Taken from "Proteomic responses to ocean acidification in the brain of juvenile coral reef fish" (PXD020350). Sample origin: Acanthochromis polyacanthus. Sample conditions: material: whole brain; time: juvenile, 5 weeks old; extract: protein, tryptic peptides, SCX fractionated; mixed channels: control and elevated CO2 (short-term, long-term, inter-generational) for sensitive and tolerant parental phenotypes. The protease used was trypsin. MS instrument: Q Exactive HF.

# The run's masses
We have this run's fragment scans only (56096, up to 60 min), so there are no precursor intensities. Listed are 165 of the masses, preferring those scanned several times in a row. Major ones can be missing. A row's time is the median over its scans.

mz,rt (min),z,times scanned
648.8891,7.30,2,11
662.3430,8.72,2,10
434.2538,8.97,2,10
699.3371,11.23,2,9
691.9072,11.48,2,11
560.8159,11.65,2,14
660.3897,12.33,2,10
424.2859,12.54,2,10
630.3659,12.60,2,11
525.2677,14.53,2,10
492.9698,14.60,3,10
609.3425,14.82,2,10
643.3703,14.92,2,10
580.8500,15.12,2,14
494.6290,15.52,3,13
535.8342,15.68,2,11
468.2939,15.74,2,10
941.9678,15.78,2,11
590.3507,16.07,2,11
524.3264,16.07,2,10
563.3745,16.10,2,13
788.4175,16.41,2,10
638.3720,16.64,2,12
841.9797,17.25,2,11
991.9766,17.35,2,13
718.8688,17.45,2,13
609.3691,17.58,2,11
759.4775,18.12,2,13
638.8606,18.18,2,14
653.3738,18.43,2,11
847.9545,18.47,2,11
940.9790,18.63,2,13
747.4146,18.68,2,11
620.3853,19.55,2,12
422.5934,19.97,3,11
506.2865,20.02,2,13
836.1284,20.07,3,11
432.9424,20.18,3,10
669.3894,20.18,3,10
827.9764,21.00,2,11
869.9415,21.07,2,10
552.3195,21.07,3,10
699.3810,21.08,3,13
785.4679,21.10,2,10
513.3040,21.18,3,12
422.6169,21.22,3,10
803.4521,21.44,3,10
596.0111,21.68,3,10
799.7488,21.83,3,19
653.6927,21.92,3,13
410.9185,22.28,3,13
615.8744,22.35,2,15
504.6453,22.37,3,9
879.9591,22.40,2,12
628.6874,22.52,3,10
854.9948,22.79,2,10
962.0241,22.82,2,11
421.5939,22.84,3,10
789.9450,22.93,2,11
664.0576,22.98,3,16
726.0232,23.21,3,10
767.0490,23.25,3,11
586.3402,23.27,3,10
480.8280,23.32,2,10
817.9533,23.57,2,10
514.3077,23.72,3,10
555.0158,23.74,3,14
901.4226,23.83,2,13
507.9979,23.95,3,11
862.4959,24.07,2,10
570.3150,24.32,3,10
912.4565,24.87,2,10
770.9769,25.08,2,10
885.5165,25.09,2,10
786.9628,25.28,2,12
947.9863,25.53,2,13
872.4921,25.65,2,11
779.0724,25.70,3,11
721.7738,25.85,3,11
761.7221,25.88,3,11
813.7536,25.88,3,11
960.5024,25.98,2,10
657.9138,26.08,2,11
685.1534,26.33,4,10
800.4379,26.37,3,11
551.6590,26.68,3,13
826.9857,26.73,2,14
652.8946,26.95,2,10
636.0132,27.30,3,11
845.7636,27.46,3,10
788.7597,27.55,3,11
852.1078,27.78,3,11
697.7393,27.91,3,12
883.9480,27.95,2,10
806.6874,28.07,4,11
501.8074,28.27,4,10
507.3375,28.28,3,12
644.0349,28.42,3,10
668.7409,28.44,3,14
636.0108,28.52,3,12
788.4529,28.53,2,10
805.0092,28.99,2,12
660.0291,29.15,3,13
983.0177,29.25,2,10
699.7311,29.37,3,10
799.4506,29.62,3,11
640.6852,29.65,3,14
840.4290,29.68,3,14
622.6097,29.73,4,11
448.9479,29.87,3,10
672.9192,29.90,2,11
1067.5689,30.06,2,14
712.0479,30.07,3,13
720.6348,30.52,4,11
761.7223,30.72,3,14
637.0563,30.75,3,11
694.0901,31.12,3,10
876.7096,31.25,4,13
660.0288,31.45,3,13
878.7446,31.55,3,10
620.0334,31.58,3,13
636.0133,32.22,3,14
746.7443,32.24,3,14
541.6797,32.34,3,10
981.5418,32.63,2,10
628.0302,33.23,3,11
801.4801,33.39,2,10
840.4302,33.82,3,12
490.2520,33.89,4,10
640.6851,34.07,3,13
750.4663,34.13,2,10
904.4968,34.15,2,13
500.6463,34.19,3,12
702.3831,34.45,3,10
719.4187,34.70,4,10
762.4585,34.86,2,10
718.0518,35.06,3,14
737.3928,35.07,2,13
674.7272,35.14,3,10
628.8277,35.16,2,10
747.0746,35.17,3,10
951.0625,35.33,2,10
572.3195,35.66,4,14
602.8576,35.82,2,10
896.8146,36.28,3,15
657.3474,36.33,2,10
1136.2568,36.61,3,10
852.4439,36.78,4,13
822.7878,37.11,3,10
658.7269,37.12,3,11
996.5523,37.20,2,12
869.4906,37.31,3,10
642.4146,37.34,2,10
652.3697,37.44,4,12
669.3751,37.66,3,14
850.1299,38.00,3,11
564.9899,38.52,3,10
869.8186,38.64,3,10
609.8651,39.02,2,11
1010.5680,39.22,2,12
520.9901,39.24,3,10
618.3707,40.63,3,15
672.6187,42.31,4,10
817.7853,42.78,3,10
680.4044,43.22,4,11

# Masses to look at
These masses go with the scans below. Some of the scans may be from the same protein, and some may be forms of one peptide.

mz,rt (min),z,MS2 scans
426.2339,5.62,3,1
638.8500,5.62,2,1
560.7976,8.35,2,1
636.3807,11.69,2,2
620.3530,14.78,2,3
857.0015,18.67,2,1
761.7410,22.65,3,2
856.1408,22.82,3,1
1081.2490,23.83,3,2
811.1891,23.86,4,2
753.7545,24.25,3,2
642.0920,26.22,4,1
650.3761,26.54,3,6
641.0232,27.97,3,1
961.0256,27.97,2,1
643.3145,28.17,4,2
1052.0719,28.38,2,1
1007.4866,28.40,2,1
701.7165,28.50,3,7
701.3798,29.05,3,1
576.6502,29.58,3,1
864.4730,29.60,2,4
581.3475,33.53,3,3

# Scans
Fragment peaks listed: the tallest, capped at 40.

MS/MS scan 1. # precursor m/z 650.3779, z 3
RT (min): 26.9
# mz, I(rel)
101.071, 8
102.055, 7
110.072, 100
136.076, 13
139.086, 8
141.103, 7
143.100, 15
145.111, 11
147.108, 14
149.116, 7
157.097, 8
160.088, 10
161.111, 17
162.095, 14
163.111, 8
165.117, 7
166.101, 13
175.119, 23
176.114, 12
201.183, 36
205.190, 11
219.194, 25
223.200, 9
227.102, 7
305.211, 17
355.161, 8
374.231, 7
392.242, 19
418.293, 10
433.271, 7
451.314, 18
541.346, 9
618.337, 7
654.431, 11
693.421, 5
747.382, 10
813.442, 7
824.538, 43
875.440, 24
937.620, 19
Proposed sequence: (itraq8)-SPEEQHLGILGPVLR
Reliability: 99%
Annotation: imm Q = 101.071, imm E = 102.055, imm H = 110.072, y1+ = 175.119, int PE = 227.102, tag ion = 305.211, b1+ = 392.242, y5+ = 541.346, b3+ = 618.337, y6+ = 654.431, b4+ = 747.382, y8+ = 824.538, b5+ = 875.440, y9+ = 937.620

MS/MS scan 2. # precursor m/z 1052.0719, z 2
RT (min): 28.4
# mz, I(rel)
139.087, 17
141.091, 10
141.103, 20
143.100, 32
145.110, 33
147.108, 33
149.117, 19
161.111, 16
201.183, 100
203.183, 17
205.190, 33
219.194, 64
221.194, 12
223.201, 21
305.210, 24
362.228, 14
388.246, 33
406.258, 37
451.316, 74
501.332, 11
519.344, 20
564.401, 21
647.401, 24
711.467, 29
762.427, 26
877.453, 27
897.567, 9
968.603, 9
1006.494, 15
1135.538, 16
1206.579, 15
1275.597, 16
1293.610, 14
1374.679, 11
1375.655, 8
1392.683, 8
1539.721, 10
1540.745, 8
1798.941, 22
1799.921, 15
Proposed sequence: (itraq8)-TLQDDEEASVFLK(itraq8)
Reliability: 99%
Annotation: tag ion = 305.210, b1+ = 406.258, y1+ = 451.316, b2-H2O+ = 501.332, b2+ = 519.344, y2+ = 564.401, b3+ = 647.401, y3+ = 711.467, b4+ = 762.427, b5+ = 877.453, y5+ = 897.567, y6+ = 968.603, b6+ = 1006.494, b7+ = 1135.538, b8+ = 1206.579, b9-H2O+ = 1275.597, b9+ = 1293.610, b10-NH3+ = 1375.655, b10+ = 1392.683

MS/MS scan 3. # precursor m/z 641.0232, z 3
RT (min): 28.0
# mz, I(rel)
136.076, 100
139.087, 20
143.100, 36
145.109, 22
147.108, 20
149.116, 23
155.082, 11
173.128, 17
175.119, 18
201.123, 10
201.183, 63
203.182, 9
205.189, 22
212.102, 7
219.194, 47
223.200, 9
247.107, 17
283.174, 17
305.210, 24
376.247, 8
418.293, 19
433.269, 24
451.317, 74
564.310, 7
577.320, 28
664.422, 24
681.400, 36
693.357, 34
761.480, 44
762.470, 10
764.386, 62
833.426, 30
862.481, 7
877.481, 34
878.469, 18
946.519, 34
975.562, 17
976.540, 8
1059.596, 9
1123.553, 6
Proposed sequence: (itraq8)-AGMEALYTVTEK(itraq8)
Reliability: 99%
Annotation: imm Y = 136.076, tag ion = 305.210, b1+ = 376.247, b2+ = 433.269, y1+ = 451.317, b3+ = 564.310, y3+ = 681.400, b4+ = 693.357, y4-H2O+ = 762.470, b5+ = 764.386, b6+ = 877.481

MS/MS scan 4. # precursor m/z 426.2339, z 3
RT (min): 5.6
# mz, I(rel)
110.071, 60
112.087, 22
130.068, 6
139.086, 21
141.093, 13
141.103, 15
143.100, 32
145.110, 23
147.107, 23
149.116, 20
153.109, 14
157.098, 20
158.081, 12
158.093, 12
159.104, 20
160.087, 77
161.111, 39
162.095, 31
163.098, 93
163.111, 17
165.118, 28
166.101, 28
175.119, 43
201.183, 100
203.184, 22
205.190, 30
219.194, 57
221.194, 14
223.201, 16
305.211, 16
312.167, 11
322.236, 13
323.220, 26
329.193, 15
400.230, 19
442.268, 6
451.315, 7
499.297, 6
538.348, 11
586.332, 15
Proposed sequence: (itraq8)-RDDSVAPGR
Reliability: 90%
Annotation: imm R-NH3 = 112.087, y1-NH3+ = 158.093, y1+ = 175.119, tag ion = 305.211, y3-NH3+ = 312.167, y3+ = 329.193, y4+ = 400.230, y5+ = 499.297, y6+ = 586.332

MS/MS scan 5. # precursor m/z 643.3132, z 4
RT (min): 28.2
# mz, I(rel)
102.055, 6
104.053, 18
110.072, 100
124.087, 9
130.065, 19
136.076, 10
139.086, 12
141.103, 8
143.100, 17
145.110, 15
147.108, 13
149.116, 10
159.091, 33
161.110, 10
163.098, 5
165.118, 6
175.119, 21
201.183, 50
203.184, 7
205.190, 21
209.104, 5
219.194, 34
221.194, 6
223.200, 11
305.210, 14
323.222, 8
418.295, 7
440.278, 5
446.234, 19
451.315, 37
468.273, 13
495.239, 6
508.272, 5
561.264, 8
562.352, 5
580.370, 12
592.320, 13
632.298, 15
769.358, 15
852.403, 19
Proposed sequence: (itraq8)-TADMEHLGIMGPMIHADVGDR
Reliability: 90%
Annotation: imm E = 102.055, imm M = 104.053, imm H = 110.072, y1+ = 175.119, tag ion = 305.210, y4+ = 446.234, b6++ = 495.239, y5+ = 561.264, b3+ = 592.320, y6+ = 632.298, y7+ = 769.358, b5+ = 852.403

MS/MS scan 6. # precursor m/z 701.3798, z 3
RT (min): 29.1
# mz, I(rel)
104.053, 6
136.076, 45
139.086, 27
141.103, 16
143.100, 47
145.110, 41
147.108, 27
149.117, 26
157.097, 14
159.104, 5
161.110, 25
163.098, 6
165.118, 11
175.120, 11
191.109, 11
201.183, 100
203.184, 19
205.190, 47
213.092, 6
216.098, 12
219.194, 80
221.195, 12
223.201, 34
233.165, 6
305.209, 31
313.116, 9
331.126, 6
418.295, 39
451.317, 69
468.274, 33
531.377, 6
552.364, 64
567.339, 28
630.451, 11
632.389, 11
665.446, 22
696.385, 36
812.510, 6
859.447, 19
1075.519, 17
Proposed sequence: (itraq8)-YVEYTDNTFLTK(itraq8)
Reliability: 99%
Annotation: imm Y = 136.076, tag ion = 305.209, int TDN = 331.126, y1+ = 451.317, b1+ = 468.274, y2+ = 552.364, b2+ = 567.339, y3+ = 665.446, b3+ = 696.385, y4+ = 812.510, b4+ = 859.447, b6+ = 1075.519

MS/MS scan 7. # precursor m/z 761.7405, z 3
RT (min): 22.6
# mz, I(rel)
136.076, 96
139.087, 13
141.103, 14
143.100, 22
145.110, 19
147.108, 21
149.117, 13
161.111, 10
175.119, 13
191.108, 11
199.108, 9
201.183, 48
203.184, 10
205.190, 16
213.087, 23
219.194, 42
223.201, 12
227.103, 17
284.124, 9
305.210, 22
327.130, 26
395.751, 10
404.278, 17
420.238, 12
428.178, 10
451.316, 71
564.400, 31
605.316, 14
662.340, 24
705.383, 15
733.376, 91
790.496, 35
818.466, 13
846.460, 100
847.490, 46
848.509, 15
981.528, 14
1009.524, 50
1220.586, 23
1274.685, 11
Proposed sequence: (itraq8)-GNEGALYPDNTGPELK(itraq8)
Reliability: 99%
Annotation: imm Y = 136.076, int PE-CO = 199.108, int PD = 213.087, int PE = 227.103, int GPE = 284.124, tag ion = 305.210, int PDN = 327.130, y4++ = 395.751, int PDNT = 428.178, y1+ = 451.316, y2+ = 564.400, b3+ = 605.316, b4+ = 662.340, a5+ = 705.383, b5+ = 733.376, y4+ = 790.496, a6+ = 818.466, b6+ = 846.460, a7+ = 981.528, b7+ = 1009.524, y9+ = 1274.685

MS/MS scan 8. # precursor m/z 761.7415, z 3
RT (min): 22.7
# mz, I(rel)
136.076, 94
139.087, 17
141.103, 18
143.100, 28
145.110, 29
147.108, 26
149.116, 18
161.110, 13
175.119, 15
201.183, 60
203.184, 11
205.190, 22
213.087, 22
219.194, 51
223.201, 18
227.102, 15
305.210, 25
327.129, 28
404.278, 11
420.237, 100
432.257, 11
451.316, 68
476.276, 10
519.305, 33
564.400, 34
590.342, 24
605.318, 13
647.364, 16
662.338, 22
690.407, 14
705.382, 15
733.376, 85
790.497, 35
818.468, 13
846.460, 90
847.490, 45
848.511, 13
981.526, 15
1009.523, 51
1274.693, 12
The same precursor as scan 7 and at about the same time. Recurring here: scan 7's b4+, b5+, b6+, b7+, y1+, y2+, y4+ and y9+.
Proposed sequence: (itraq8)-GNEGALYPDNTGPELK(itraq8)
Reliability: 99%
Annotation: imm Y = 136.076, int PD = 213.087, int PE = 227.102, tag ion = 305.210, int PDN = 327.129, y1+ = 451.316, b2+ = 476.276, y2+ = 564.400, b3+ = 605.318, b4+ = 662.338, a5+ = 705.382, b5+ = 733.376, y4+ = 790.497, a6+ = 818.468, b6+ = 846.460, a7+ = 981.526, b7+ = 1009.523, y9+ = 1274.693

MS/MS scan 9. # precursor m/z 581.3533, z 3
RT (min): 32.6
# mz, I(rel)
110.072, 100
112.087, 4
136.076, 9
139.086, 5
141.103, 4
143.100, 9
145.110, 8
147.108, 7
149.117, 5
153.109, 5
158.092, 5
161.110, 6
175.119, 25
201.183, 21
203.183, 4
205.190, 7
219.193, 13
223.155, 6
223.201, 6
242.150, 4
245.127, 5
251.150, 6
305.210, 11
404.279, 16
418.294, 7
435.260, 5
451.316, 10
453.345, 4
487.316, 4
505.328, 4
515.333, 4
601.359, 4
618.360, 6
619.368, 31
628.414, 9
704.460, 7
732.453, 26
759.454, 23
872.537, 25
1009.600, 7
Proposed sequence: (itraq8)-GLQ(deam)RIGPTYK(itraq8)
Reliability: 15%
Next best: (itraq8)-GLQRIGPTYK(itraq8) isolated at M+1, probability 10%; (itraq8)-IRTHGIGGGHK(itraq8) isolated at M+1, probability 5%
Annotation under the best match: imm R-NH3 = 112.087, imm Y = 136.076, tag ion = 305.210, y5++ = 435.260, y1+ = 451.316, b7-H2O+ = 1009.600

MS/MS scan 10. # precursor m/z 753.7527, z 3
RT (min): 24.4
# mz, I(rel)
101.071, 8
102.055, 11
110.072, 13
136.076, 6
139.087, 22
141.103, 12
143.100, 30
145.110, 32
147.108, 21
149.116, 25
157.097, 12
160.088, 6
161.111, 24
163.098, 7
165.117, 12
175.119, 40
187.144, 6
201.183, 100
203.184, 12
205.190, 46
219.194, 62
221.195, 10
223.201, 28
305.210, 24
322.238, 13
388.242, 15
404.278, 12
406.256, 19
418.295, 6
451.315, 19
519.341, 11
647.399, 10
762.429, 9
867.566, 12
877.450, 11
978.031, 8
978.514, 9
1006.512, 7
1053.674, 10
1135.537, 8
Relative to scan 2, the neutral mass is about 156.11 Da heavier. Shared peaks include that scan's b1+, b2+, b3+, b4+, b5+, b6+ and b7+. Shifted by that mass: that scan's y3+ to 867.566 (y4+ here), y5+ to 1053.674 (y6+ here).
Proposed sequence: (itraq8)-TLQDDEEASVFLK(itraq8)R
Reliability: 99%
Annotation: imm Q = 101.071, imm E = 102.055, y1+ = 175.119, tag ion = 305.210, b1+ = 406.256, b2+ = 519.341, b3+ = 647.399, b4+ = 762.429, y4+ = 867.566, b5+ = 877.450, b6+ = 1006.512, y6+ = 1053.674, b7+ = 1135.537

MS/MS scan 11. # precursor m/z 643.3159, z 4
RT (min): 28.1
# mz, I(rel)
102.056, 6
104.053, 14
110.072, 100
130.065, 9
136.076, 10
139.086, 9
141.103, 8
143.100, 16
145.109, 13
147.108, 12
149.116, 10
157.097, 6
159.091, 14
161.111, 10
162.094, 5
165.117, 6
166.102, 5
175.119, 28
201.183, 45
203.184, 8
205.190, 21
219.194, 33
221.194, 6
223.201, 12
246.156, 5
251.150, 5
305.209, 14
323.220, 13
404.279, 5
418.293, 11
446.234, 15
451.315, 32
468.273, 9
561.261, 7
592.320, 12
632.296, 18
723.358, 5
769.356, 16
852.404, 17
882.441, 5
The same precursor as scan 5 and at about the same time. The peaks in common include that scan's b3+, b5+, y1+, y4+, y5+, y6+ and y7+.
Proposed sequence: (itraq8)-TADMEHLGIMGPMIHADVGDR
Reliability: 90%
Annotation: imm E = 102.056, imm M = 104.053, imm H = 110.072, y1+ = 175.119, tag ion = 305.209, y4+ = 446.234, y5+ = 561.261, b3+ = 592.320, y6+ = 632.296, b4+ = 723.358, y7+ = 769.356, b5+ = 852.404, y8+ = 882.441

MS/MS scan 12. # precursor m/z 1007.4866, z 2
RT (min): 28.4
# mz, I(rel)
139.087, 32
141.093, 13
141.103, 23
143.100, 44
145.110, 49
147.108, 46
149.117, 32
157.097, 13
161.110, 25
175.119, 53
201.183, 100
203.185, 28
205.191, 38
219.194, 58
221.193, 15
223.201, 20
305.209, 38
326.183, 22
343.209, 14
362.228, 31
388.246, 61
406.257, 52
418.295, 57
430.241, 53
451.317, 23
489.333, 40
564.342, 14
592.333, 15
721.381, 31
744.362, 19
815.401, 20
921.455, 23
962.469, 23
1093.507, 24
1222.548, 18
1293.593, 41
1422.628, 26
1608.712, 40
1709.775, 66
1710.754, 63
Proposed sequence: (itraq8)-TWEAEMFAGQESPAR
Reliability: 99%
Annotation: y1+ = 175.119, y3-NH3+ = 326.183, y3+ = 343.209, b1+ = 406.257, y4+ = 430.241, a2+ = 564.342, b2+ = 592.333, b3+ = 721.381, y7+ = 744.362, y8+ = 815.401, b5+ = 921.455, y9+ = 962.469, y10+ = 1093.507, y11+ = 1222.548, y12+ = 1293.593, y13+ = 1422.628, y14+ = 1608.712

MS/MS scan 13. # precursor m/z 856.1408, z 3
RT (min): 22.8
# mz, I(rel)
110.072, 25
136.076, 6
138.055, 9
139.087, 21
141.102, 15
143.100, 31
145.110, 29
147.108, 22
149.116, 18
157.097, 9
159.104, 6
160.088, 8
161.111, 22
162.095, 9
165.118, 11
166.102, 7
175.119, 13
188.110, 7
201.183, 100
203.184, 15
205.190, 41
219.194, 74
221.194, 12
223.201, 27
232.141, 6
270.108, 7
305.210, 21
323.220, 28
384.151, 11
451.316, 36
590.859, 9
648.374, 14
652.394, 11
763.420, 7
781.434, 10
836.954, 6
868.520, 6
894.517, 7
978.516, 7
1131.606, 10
Proposed sequence: (itraq8)-TNLK(itraq8)DDETFIESNK(itraq8)
Reliability: 90%
Annotation: tag ion = 305.210, y1+ = 451.316, b5++ = 590.859, b6++ = 648.374, y3+ = 652.394, b8++ = 763.420, y4+ = 781.434, b9++ = 836.954, y5+ = 894.517

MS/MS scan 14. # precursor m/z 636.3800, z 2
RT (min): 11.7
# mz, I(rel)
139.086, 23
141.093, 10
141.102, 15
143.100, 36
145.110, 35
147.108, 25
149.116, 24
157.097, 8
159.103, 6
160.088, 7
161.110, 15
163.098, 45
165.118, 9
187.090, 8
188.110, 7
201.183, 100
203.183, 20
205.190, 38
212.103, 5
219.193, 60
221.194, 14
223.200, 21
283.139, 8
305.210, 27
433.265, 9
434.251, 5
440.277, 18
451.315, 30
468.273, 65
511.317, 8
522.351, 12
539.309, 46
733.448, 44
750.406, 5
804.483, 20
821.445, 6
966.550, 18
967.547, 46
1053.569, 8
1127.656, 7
Proposed sequence: (itraq8)-YAGPGAK(itraq8)
Reliability: 65%
Next best: (itraq8)-AYGPGAK(itraq8), probability 10%
Annotation under the best match: int GPG = 212.103, int AGPG = 283.139, tag ion = 305.210, a1+ = 440.277, y1+ = 451.315, b1+ = 468.273, a2+ = 511.317, y2+ = 522.351, b2+ = 539.309, y5+ = 733.448, b5+ = 750.406, y6+ = 804.483, b6+ = 821.445

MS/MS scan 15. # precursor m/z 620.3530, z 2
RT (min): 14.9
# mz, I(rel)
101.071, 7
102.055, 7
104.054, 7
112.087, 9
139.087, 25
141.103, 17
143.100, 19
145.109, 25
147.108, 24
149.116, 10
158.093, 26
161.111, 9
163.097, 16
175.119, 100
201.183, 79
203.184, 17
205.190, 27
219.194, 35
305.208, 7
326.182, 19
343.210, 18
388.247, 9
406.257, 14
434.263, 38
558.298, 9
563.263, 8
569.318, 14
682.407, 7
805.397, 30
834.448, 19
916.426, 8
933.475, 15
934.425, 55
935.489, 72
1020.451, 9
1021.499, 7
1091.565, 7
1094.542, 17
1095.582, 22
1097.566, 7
Proposed sequence: (itraq8)-TYITNPAR
Reliability: 98%
Annotation: imm R-NH3 = 112.087, y1-NH3+ = 158.093, y1+ = 175.119, y3-NH3+ = 326.182, y3+ = 343.210, b1+ = 406.257, y5+ = 558.298, b2+ = 569.318, b3+ = 682.407, y7+ = 834.448

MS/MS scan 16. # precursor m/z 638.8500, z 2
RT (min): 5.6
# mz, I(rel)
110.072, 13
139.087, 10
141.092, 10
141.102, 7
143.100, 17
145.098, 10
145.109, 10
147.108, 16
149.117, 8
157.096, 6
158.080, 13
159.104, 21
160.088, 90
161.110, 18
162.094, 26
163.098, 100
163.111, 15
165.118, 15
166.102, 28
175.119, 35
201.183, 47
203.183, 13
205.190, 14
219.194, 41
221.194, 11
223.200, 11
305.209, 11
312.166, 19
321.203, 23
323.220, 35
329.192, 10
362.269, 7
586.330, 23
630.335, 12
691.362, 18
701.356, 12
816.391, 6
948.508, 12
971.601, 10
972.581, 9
The same neutral mass as scan 4, at another charge and at about the same time. Shared peaks include that scan's y1+, y3+ and y6+.
Proposed sequence: (itraq8)-RDDSVAPGR
Reliability: 99%
Annotation: y1+ = 175.119, y3-NH3+ = 312.166, y3+ = 329.192, y6+ = 586.330, precursor-NH3++ = 630.335, b3+ = 691.362, y7+ = 701.356, y8+ = 816.391, b6+ = 948.508

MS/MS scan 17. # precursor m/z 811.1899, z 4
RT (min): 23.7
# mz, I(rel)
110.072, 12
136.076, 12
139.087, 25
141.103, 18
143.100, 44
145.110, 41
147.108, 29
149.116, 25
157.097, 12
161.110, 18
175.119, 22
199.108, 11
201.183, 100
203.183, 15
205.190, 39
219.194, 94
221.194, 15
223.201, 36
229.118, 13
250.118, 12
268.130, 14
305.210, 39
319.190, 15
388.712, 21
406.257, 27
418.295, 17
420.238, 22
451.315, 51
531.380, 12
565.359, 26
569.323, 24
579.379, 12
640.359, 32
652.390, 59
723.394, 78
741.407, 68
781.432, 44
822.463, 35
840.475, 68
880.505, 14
Proposed sequence: (itraq8)-TYATVPTSVNK(itraq8)EEEGFVESNK(itraq8)
Reliability: 99%
Annotation: imm Y = 136.076, int PT = 199.108, int VE = 229.118, tag ion = 305.210, b1+ = 406.257, y1+ = 451.315, y2+ = 565.359, b2+ = 569.323, b3+ = 640.359, y3+ = 652.390, b4-H2O+ = 723.394, b4+ = 741.407, y4+ = 781.432, b5-H2O+ = 822.463, b5+ = 840.475, y5+ = 880.505

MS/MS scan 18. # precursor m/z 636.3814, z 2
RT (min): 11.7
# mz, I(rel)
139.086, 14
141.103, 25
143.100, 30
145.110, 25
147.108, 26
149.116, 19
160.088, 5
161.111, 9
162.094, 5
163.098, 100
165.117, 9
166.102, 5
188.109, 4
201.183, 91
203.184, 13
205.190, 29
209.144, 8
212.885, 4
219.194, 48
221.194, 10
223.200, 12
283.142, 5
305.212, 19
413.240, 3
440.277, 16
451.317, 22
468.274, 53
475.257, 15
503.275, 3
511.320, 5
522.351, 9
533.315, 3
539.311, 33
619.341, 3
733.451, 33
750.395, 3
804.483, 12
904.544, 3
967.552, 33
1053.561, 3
Proposed sequence: (itraq8)-YAGPGAK(itraq8)
Reliability: 60%
Next best: (itraq8)-AYGPGAK(itraq8), probability 15%
Annotation under the best match: tag ion = 305.212, a1+ = 440.277, y1+ = 451.317, b1+ = 468.274, a2+ = 511.320, y2+ = 522.351, b2+ = 539.311, y5+ = 733.451, y6+ = 804.483

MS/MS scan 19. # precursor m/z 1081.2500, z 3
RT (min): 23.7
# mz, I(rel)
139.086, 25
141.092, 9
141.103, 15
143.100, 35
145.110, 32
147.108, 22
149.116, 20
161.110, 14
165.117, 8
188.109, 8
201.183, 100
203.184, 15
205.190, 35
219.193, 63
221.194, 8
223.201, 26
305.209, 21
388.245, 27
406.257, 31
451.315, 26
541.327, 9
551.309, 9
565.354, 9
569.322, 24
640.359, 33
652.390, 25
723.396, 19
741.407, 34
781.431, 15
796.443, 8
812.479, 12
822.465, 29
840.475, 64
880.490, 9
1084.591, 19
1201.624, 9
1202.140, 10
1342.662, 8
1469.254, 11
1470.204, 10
Same neutral mass as scan 17, in a different charge state and at about the same time. Recurring here: that scan's b3+, b4+, b5+, y1+, y2+, y3+, y4+ and y5+.
Proposed sequence: (itraq8)-TYATVPTSVNK(itraq8)EEEGFVESNK(itraq8)
Reliability: 99%
Annotation: tag ion = 305.209, b1+ = 406.257, y1+ = 451.315, a2+ = 541.327, b2-H2O+ = 551.309, y2+ = 565.354, b2+ = 569.322, b3+ = 640.359, y3+ = 652.390, b4-H2O+ = 723.396, b4+ = 741.407, y4+ = 781.431, a5+ = 812.479, b5-H2O+ = 822.465, b5+ = 840.475, y5+ = 880.490, y7+ = 1084.591, y16++ = 1201.624, y9+ = 1342.662

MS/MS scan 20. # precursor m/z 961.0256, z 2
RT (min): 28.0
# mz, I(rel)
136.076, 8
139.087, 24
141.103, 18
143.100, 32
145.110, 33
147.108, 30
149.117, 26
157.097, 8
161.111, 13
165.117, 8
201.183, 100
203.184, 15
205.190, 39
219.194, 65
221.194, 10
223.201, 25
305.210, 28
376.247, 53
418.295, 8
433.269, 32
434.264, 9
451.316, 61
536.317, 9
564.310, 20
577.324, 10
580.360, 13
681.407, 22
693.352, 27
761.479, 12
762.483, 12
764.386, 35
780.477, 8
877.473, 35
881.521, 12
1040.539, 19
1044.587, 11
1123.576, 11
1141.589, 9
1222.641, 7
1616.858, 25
Same neutral mass as scan 3, at another charge and at about the same time. The peaks in common include that scan's b1+, b2+, b3+, b4+, b5+, b6+, y1+ and y3+.
Proposed sequence: (itraq8)-AGMEALYTVTEK(itraq8)
Reliability: 99%
Annotation: imm Y = 136.076, tag ion = 305.210, b1+ = 376.247, b2+ = 433.269, y1+ = 451.316, a3+ = 536.317, b3+ = 564.310, y2+ = 580.360, y3+ = 681.407, b4+ = 693.352, b5+ = 764.386, y4+ = 780.477, b6+ = 877.473, y5+ = 881.521, b7+ = 1040.539, y6+ = 1044.587, b8-H2O+ = 1123.576, b8+ = 1141.589, b9-H2O+ = 1222.641

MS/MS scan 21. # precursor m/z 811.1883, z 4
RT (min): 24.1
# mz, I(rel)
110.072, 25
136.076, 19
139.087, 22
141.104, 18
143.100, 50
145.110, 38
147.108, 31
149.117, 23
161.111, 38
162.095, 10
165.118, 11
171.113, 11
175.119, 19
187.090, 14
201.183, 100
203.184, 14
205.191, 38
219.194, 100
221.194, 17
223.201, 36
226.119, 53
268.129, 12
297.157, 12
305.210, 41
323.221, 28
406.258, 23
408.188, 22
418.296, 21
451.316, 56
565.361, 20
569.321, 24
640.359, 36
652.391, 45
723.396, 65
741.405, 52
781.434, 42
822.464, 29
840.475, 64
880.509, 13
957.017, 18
The same neutral mass as scan 19, at another charge and at about the same time. Shared peaks include scan 19's b3+, b4+, b5+, y1+, y2+, y3+, y4+ and y5+.
Proposed sequence: (itraq8)-TYATVPTSVNK(itraq8)EEEGFVESNK(itraq8)
Reliability: 99%
Annotation: imm Y = 136.076, tag ion = 305.210, b1+ = 406.258, y1+ = 451.316, y2+ = 565.361, b2+ = 569.321, b3+ = 640.359, y3+ = 652.391, b4-H2O+ = 723.396, b4+ = 741.405, y4+ = 781.434, b5-H2O+ = 822.464, b5+ = 840.475, y5+ = 880.509

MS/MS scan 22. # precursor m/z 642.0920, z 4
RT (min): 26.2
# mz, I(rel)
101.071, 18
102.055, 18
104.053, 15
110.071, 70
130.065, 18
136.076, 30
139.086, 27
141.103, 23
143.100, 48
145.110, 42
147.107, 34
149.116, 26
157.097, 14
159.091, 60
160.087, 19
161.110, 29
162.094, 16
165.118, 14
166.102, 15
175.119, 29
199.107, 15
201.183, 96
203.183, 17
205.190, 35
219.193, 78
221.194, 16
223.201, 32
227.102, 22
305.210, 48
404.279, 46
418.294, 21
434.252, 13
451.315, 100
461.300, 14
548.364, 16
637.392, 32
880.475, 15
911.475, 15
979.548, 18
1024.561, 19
Proposed sequence: (itraq8)-SFATEAIHVGQEPEQWK(itraq8)
Reliability: 90%
Annotation: imm Q = 101.071, imm E = 102.055, imm H = 110.071, imm W = 159.091, y1+ = 451.315, y2+ = 637.392, b6+ = 911.475, b7+ = 1024.561

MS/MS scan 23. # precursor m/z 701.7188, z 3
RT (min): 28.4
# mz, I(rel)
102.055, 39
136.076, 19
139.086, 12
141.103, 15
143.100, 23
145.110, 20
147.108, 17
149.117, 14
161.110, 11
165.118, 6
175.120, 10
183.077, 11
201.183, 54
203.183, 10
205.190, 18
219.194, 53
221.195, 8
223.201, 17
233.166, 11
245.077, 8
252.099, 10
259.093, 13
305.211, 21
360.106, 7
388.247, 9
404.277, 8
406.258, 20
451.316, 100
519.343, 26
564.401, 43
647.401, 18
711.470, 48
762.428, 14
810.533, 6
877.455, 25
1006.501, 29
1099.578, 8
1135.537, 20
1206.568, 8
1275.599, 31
Same neutral mass as scan 2, at another charge and at about the same time. The peaks in common include that scan's b4+, b5+, b6+, b7+, b8+, y1+, y2+ and y3+.
Proposed sequence: (itraq8)-TLQDDEEASVFLK(itraq8)
Reliability: 99%
Annotation: imm E = 102.055, int DE = 245.077, int EE = 259.093, tag ion = 305.211, b1+ = 406.258, y1+ = 451.316, b2+ = 519.343, y2+ = 564.401, b3+ = 647.401, y3+ = 711.470, b4+ = 762.428, y4+ = 810.533, b5+ = 877.455, b6+ = 1006.501, b7+ = 1135.537, b8+ = 1206.568, b9-H2O+ = 1275.599

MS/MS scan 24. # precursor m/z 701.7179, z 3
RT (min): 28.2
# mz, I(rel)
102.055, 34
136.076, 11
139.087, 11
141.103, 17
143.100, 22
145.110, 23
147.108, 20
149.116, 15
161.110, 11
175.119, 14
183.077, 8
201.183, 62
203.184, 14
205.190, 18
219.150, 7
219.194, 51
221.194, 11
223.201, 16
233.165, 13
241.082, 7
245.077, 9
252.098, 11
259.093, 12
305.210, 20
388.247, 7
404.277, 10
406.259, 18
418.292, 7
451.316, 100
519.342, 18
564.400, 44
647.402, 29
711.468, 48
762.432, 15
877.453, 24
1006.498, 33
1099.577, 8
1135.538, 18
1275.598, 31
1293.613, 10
The same neutral mass as scan 2, at another charge and at about the same time. Shared peaks include scan 2's b4+, b5+, b6+, b7+, b9+, y1+, y2+ and y3+.
Proposed sequence: (itraq8)-TLQDDEEASVFLK(itraq8)
Reliability: 99%
Annotation: imm E = 102.055, int EE-H2O = 241.082, int DE = 245.077, int EE = 259.093, tag ion = 305.210, b1+ = 406.259, y1+ = 451.316, b2+ = 519.342, y2+ = 564.400, b3+ = 647.402, y3+ = 711.468, b4+ = 762.432, b5+ = 877.453, b6+ = 1006.498, b7+ = 1135.538, b9-H2O+ = 1275.598, b9+ = 1293.613

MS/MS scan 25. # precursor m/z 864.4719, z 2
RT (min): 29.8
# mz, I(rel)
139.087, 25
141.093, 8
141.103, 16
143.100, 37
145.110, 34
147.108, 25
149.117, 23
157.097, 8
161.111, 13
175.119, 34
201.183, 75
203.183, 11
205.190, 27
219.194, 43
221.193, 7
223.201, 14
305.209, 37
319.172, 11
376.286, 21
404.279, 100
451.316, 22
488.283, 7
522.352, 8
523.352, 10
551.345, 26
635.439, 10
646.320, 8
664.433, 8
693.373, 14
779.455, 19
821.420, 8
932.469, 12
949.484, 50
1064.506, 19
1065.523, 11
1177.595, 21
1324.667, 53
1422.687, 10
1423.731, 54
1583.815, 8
Proposed sequence: (itraq8)-VFLDQQGGFIGSR
Reliability: 99%
Annotation: y1+ = 175.119, tag ion = 305.209, y3+ = 319.172, a1+ = 376.286, b1+ = 404.279, a2+ = 523.352, b2+ = 551.345, b3+ = 664.433, y7+ = 693.373, b4+ = 779.455, y8+ = 821.420, y9-NH3+ = 932.469, y9+ = 949.484, y10+ = 1064.506, y11+ = 1177.595, y12+ = 1324.667

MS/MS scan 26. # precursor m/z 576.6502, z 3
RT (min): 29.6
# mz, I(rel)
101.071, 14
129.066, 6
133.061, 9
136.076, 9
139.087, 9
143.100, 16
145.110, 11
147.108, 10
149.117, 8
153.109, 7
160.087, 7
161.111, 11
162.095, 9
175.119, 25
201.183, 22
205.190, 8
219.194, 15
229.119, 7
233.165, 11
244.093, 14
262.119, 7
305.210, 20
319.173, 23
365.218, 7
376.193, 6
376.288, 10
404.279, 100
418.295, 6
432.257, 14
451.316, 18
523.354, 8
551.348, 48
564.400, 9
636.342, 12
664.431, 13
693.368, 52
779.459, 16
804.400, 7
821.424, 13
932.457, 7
Same neutral mass as scan 25, in a different charge state and at about the same time. Recurring here: that scan's b1+, b2+, b3+, b4+, y1+, y3+, y7+ and y8+.
Proposed sequence: (itraq8)-VFLDQQGGFIGSR
Reliability: 99%
Annotation: imm Q = 101.071, y3++ = 160.087, y1+ = 175.119, int LD = 229.119, int DQ = 244.093, int GGF = 262.119, tag ion = 305.210, y3+ = 319.173, a1+ = 376.288, b1+ = 404.279, y4+ = 432.257, a2+ = 523.354, b2+ = 551.348, y6+ = 636.342, b3+ = 664.431, y7+ = 693.368, b4+ = 779.459, y8-NH3+ = 804.400, y8+ = 821.424, y9-NH3+ = 932.457

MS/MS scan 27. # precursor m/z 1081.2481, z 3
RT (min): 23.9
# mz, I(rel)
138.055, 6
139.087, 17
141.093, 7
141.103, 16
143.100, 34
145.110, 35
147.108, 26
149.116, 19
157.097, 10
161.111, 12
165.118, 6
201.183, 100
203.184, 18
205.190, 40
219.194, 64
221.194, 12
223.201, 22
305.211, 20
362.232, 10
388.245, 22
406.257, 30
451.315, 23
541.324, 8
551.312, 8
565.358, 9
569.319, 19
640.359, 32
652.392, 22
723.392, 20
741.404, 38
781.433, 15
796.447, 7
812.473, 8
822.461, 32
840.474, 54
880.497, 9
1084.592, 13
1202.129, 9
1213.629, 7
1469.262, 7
Same neutral mass as scan 21, at another charge and at about the same time. Shared peaks include that scan's b3+, b4+, b5+, y1+, y2+, y3+, y4+ and y5+.
Proposed sequence: (itraq8)-TYATVPTSVNK(itraq8)EEEGFVESNK(itraq8)
Reliability: 99%
Annotation: tag ion = 305.211, b1+ = 406.257, y1+ = 451.315, a2+ = 541.324, b2-H2O+ = 551.312, y2+ = 565.358, b2+ = 569.319, b3+ = 640.359, y3+ = 652.392, b4-H2O+ = 723.392, b4+ = 741.404, y4+ = 781.433, a5+ = 812.473, b5-H2O+ = 822.461, b5+ = 840.474, y5+ = 880.497, y7+ = 1084.592, y8+ = 1213.629

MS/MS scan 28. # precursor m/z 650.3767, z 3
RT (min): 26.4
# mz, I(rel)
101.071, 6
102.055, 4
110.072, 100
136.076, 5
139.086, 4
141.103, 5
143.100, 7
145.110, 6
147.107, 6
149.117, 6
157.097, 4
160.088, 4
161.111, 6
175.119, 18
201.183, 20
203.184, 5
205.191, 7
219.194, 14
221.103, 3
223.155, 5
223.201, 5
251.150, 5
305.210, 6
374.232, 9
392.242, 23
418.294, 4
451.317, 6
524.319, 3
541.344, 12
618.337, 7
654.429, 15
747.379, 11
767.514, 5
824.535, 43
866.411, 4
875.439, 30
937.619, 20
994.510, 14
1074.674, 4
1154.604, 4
Same precursor as scan 1. The peaks in common include scan 1's b3+, b4+, b5+, y1+, y5+, y6+, y8+ and y9+.
Proposed sequence: (itraq8)-SPEEQHLGILGPVLR
Reliability: 99%
Annotation: imm Q = 101.071, imm E = 102.055, imm H = 110.072, y1+ = 175.119, int HL-CO = 223.155, int HL = 251.150, tag ion = 305.210, b1+ = 392.242, y5-NH3+ = 524.319, y5+ = 541.344, b3+ = 618.337, y6+ = 654.429, b4+ = 747.379, y7+ = 767.514, y8+ = 824.535, b5+ = 875.439, y9+ = 937.619, y10+ = 1074.674

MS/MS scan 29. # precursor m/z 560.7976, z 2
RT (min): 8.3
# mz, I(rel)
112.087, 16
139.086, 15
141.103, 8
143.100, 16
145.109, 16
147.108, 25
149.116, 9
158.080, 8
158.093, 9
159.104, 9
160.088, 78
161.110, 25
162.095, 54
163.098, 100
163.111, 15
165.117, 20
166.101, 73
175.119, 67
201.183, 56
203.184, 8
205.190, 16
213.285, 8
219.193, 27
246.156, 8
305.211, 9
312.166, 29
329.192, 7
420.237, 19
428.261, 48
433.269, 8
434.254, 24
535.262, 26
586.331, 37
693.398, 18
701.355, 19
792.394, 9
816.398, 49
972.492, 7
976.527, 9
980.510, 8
Against scan 4, the neutral mass is about 156.10 Da lighter. Shared peaks include that scan's y1+, y3+ and y6+.
Proposed sequence: (itraq8)-DDSVAPGR
Reliability: 98%
Annotation: imm R-NH3 = 112.087, y1-NH3+ = 158.093, y1+ = 175.119, tag ion = 305.211, y3-NH3+ = 312.166, y3+ = 329.192, b1+ = 420.237, b2+ = 535.262, y6+ = 586.331, y7+ = 701.355, b5+ = 792.394

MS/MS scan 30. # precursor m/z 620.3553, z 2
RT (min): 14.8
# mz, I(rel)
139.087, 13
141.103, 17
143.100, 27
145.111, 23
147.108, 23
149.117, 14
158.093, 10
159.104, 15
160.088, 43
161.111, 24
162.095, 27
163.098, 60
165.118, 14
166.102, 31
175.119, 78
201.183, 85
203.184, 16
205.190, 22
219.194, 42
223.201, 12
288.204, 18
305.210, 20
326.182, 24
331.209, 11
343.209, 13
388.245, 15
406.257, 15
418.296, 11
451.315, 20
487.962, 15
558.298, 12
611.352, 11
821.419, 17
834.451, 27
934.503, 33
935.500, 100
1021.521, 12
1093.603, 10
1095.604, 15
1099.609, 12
Same precursor as scan 15 and at about the same time. Shared peaks include that scan's b1+, y1+, y3+, y5+ and y7+.
Proposed sequence: (itraq8)-TYITNPAR
Reliability: 99%
Annotation: y1-NH3+ = 158.093, y1+ = 175.119, tag ion = 305.210, y3-NH3+ = 326.182, y3+ = 343.209, b1+ = 406.257, y5+ = 558.298, precursor-H2O++ = 611.352, y7+ = 834.451

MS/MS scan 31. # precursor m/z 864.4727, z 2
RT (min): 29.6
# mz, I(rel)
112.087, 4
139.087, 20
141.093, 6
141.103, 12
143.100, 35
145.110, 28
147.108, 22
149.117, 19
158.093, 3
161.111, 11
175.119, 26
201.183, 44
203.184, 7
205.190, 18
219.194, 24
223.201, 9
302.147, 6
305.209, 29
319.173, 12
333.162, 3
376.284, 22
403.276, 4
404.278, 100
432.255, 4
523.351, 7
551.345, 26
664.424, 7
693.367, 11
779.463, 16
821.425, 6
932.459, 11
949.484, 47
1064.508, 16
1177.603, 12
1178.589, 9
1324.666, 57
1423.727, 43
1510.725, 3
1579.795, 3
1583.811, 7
Same precursor as scan 25 and at about the same time. Shared peaks include that scan's y1+, y3+, y7+, y8+, y9+, y10+, y11+ and y12+.
Proposed sequence: (itraq8)-VFLDQQGGFIGSR
Reliability: 99%
Annotation: imm R-NH3 = 112.087, y1-NH3+ = 158.093, y1+ = 175.119, y3-NH3+ = 302.147, y3+ = 319.173, a1+ = 376.284, b1+ = 404.278, y4+ = 432.255, a2+ = 523.351, b2+ = 551.345, b3+ = 664.424, y7+ = 693.367, b4+ = 779.463, y8+ = 821.425, y9-NH3+ = 932.459, y9+ = 949.484, y10+ = 1064.508, y11+ = 1177.603, y12+ = 1324.666

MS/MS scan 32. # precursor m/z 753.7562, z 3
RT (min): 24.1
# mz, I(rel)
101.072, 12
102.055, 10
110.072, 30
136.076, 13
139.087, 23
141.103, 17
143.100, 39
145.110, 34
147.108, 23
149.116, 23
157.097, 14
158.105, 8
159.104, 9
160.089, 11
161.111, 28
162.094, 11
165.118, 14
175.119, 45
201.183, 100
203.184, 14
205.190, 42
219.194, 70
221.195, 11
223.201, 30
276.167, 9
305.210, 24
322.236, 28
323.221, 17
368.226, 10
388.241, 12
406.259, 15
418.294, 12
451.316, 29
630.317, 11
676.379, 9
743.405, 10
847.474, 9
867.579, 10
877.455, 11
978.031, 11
The same precursor as scan 10 and at about the same time. Shared peaks include that scan's b1+, b5+, y1+ and y4+.
Proposed sequence: (itraq8)-TLQDDEEASVFLK(itraq8)R
Reliability: 90%
Annotation: imm Q = 101.072, imm E = 102.055, y1+ = 175.119, b1+ = 406.259, y4+ = 867.579, b5+ = 877.455

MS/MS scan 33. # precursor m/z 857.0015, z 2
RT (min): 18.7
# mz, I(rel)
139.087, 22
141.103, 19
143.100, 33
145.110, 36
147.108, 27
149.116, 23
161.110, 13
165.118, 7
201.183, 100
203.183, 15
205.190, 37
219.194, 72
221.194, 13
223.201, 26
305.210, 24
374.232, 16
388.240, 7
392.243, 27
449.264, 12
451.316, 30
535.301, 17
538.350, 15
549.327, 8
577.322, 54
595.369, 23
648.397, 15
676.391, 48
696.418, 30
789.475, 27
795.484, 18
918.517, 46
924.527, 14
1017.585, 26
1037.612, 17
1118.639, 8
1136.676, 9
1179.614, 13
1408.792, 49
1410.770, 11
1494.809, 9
Proposed sequence: (itraq8)-SGQVLEVTGSK(itraq8)
Reliability: 75%
Annotation: tag ion = 305.210, b1+ = 392.243, b2+ = 449.264, y1+ = 451.316, y2+ = 538.350, a3+ = 549.327, b3+ = 577.322, y3+ = 595.369, a4+ = 648.397, b4+ = 676.391, y4+ = 696.418, b5+ = 789.475, y5+ = 795.484, b6+ = 918.517, y6+ = 924.527, b7+ = 1017.585, y7+ = 1037.612, b8+ = 1118.639, y8+ = 1136.676

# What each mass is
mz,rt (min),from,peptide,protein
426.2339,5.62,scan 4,(itraq8)-RDDSVAPGR,Hephaestin (A0A3Q1GL81)
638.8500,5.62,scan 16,(itraq8)-RDDSVAPGR,Hephaestin (A0A3Q1GL81)
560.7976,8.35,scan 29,(itraq8)-DDSVAPGR,Hephaestin (A0A3Q1GL81)
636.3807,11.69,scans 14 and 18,(itraq8)-YAGPGAK(itraq8) (uncertain),-
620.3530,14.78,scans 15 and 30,(itraq8)-TYITNPAR,Hephaestin (A0A3Q1GL81)
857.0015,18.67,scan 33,(itraq8)-SGQVLEVTGSK(itraq8) (uncertain),-
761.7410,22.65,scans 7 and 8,(itraq8)-GNEGALYPDNTGPELK(itraq8),Hephaestin (A0A3Q1GL81)
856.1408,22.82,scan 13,(itraq8)-TNLK(itraq8)DDETFIESNK(itraq8),Hephaestin (A0A3Q1GL81)
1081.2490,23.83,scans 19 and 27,(itraq8)-TYATVPTSVNK(itraq8)EEEGFVESNK(itraq8),Hephaestin (A0A3Q1GL81)
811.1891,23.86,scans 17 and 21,(itraq8)-TYATVPTSVNK(itraq8)EEEGFVESNK(itraq8),Hephaestin (A0A3Q1GL81)
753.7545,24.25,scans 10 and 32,(itraq8)-TLQDDEEASVFLK(itraq8)R,Hephaestin (A0A3Q1GL81)
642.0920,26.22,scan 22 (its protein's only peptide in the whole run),(itraq8)-SFATEAIHVGQEPEQWK(itraq8),Cystathionine gamma-lyase (A0A3Q1G1S3) (rests on one peptide)
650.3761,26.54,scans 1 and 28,(itraq8)-SPEEQHLGILGPVLR,Hephaestin (A0A3Q1GL81)
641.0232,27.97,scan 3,(itraq8)-AGMEALYTVTEK(itraq8),Hephaestin (A0A3Q1GL81)
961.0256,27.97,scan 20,(itraq8)-AGMEALYTVTEK(itraq8),Hephaestin (A0A3Q1GL81)
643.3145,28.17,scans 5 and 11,(itraq8)-TADMEHLGIMGPMIHADVGDR,Hephaestin (A0A3Q1GL81)
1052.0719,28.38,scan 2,(itraq8)-TLQDDEEASVFLK(itraq8),Hephaestin (A0A3Q1GL81)
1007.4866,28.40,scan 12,(itraq8)-TWEAEMFAGQESPAR,Hephaestin (A0A3Q1GL81)
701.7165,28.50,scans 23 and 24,(itraq8)-TLQDDEEASVFLK(itraq8),Hephaestin (A0A3Q1GL81)
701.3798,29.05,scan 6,(itraq8)-YVEYTDNTFLTK(itraq8),Hephaestin (A0A3Q1GL81)
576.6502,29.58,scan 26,(itraq8)-VFLDQQGGFIGSR,Hephaestin (A0A3Q1GL81)
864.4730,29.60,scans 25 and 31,(itraq8)-VFLDQQGGFIGSR,Hephaestin (A0A3Q1GL81)
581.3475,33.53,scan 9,(itraq8)-GLQ(deam)RIGPTYK(itraq8) (only a guess),"Hephaestin (A0A3Q1GL81), if the peptide is right"

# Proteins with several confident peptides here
- Scans 1, 2, 3, 4, 5, 6, 7, 8, 10, 11, 12, 13, 15, 16, 17, 19, 20, 21, 23, 24, 25, 26, 27, 28, 29, 30, 31 and 32: 14 peptides of Hephaestin (A0A3Q1GL81). These scans cover residues 49-62, 133-157, 242-249, 418-429, 433-447, 604-624, 755-782, 803-823, 949-962 and 1054-1065 of its 1073 residues. Scan 9 may belong here too.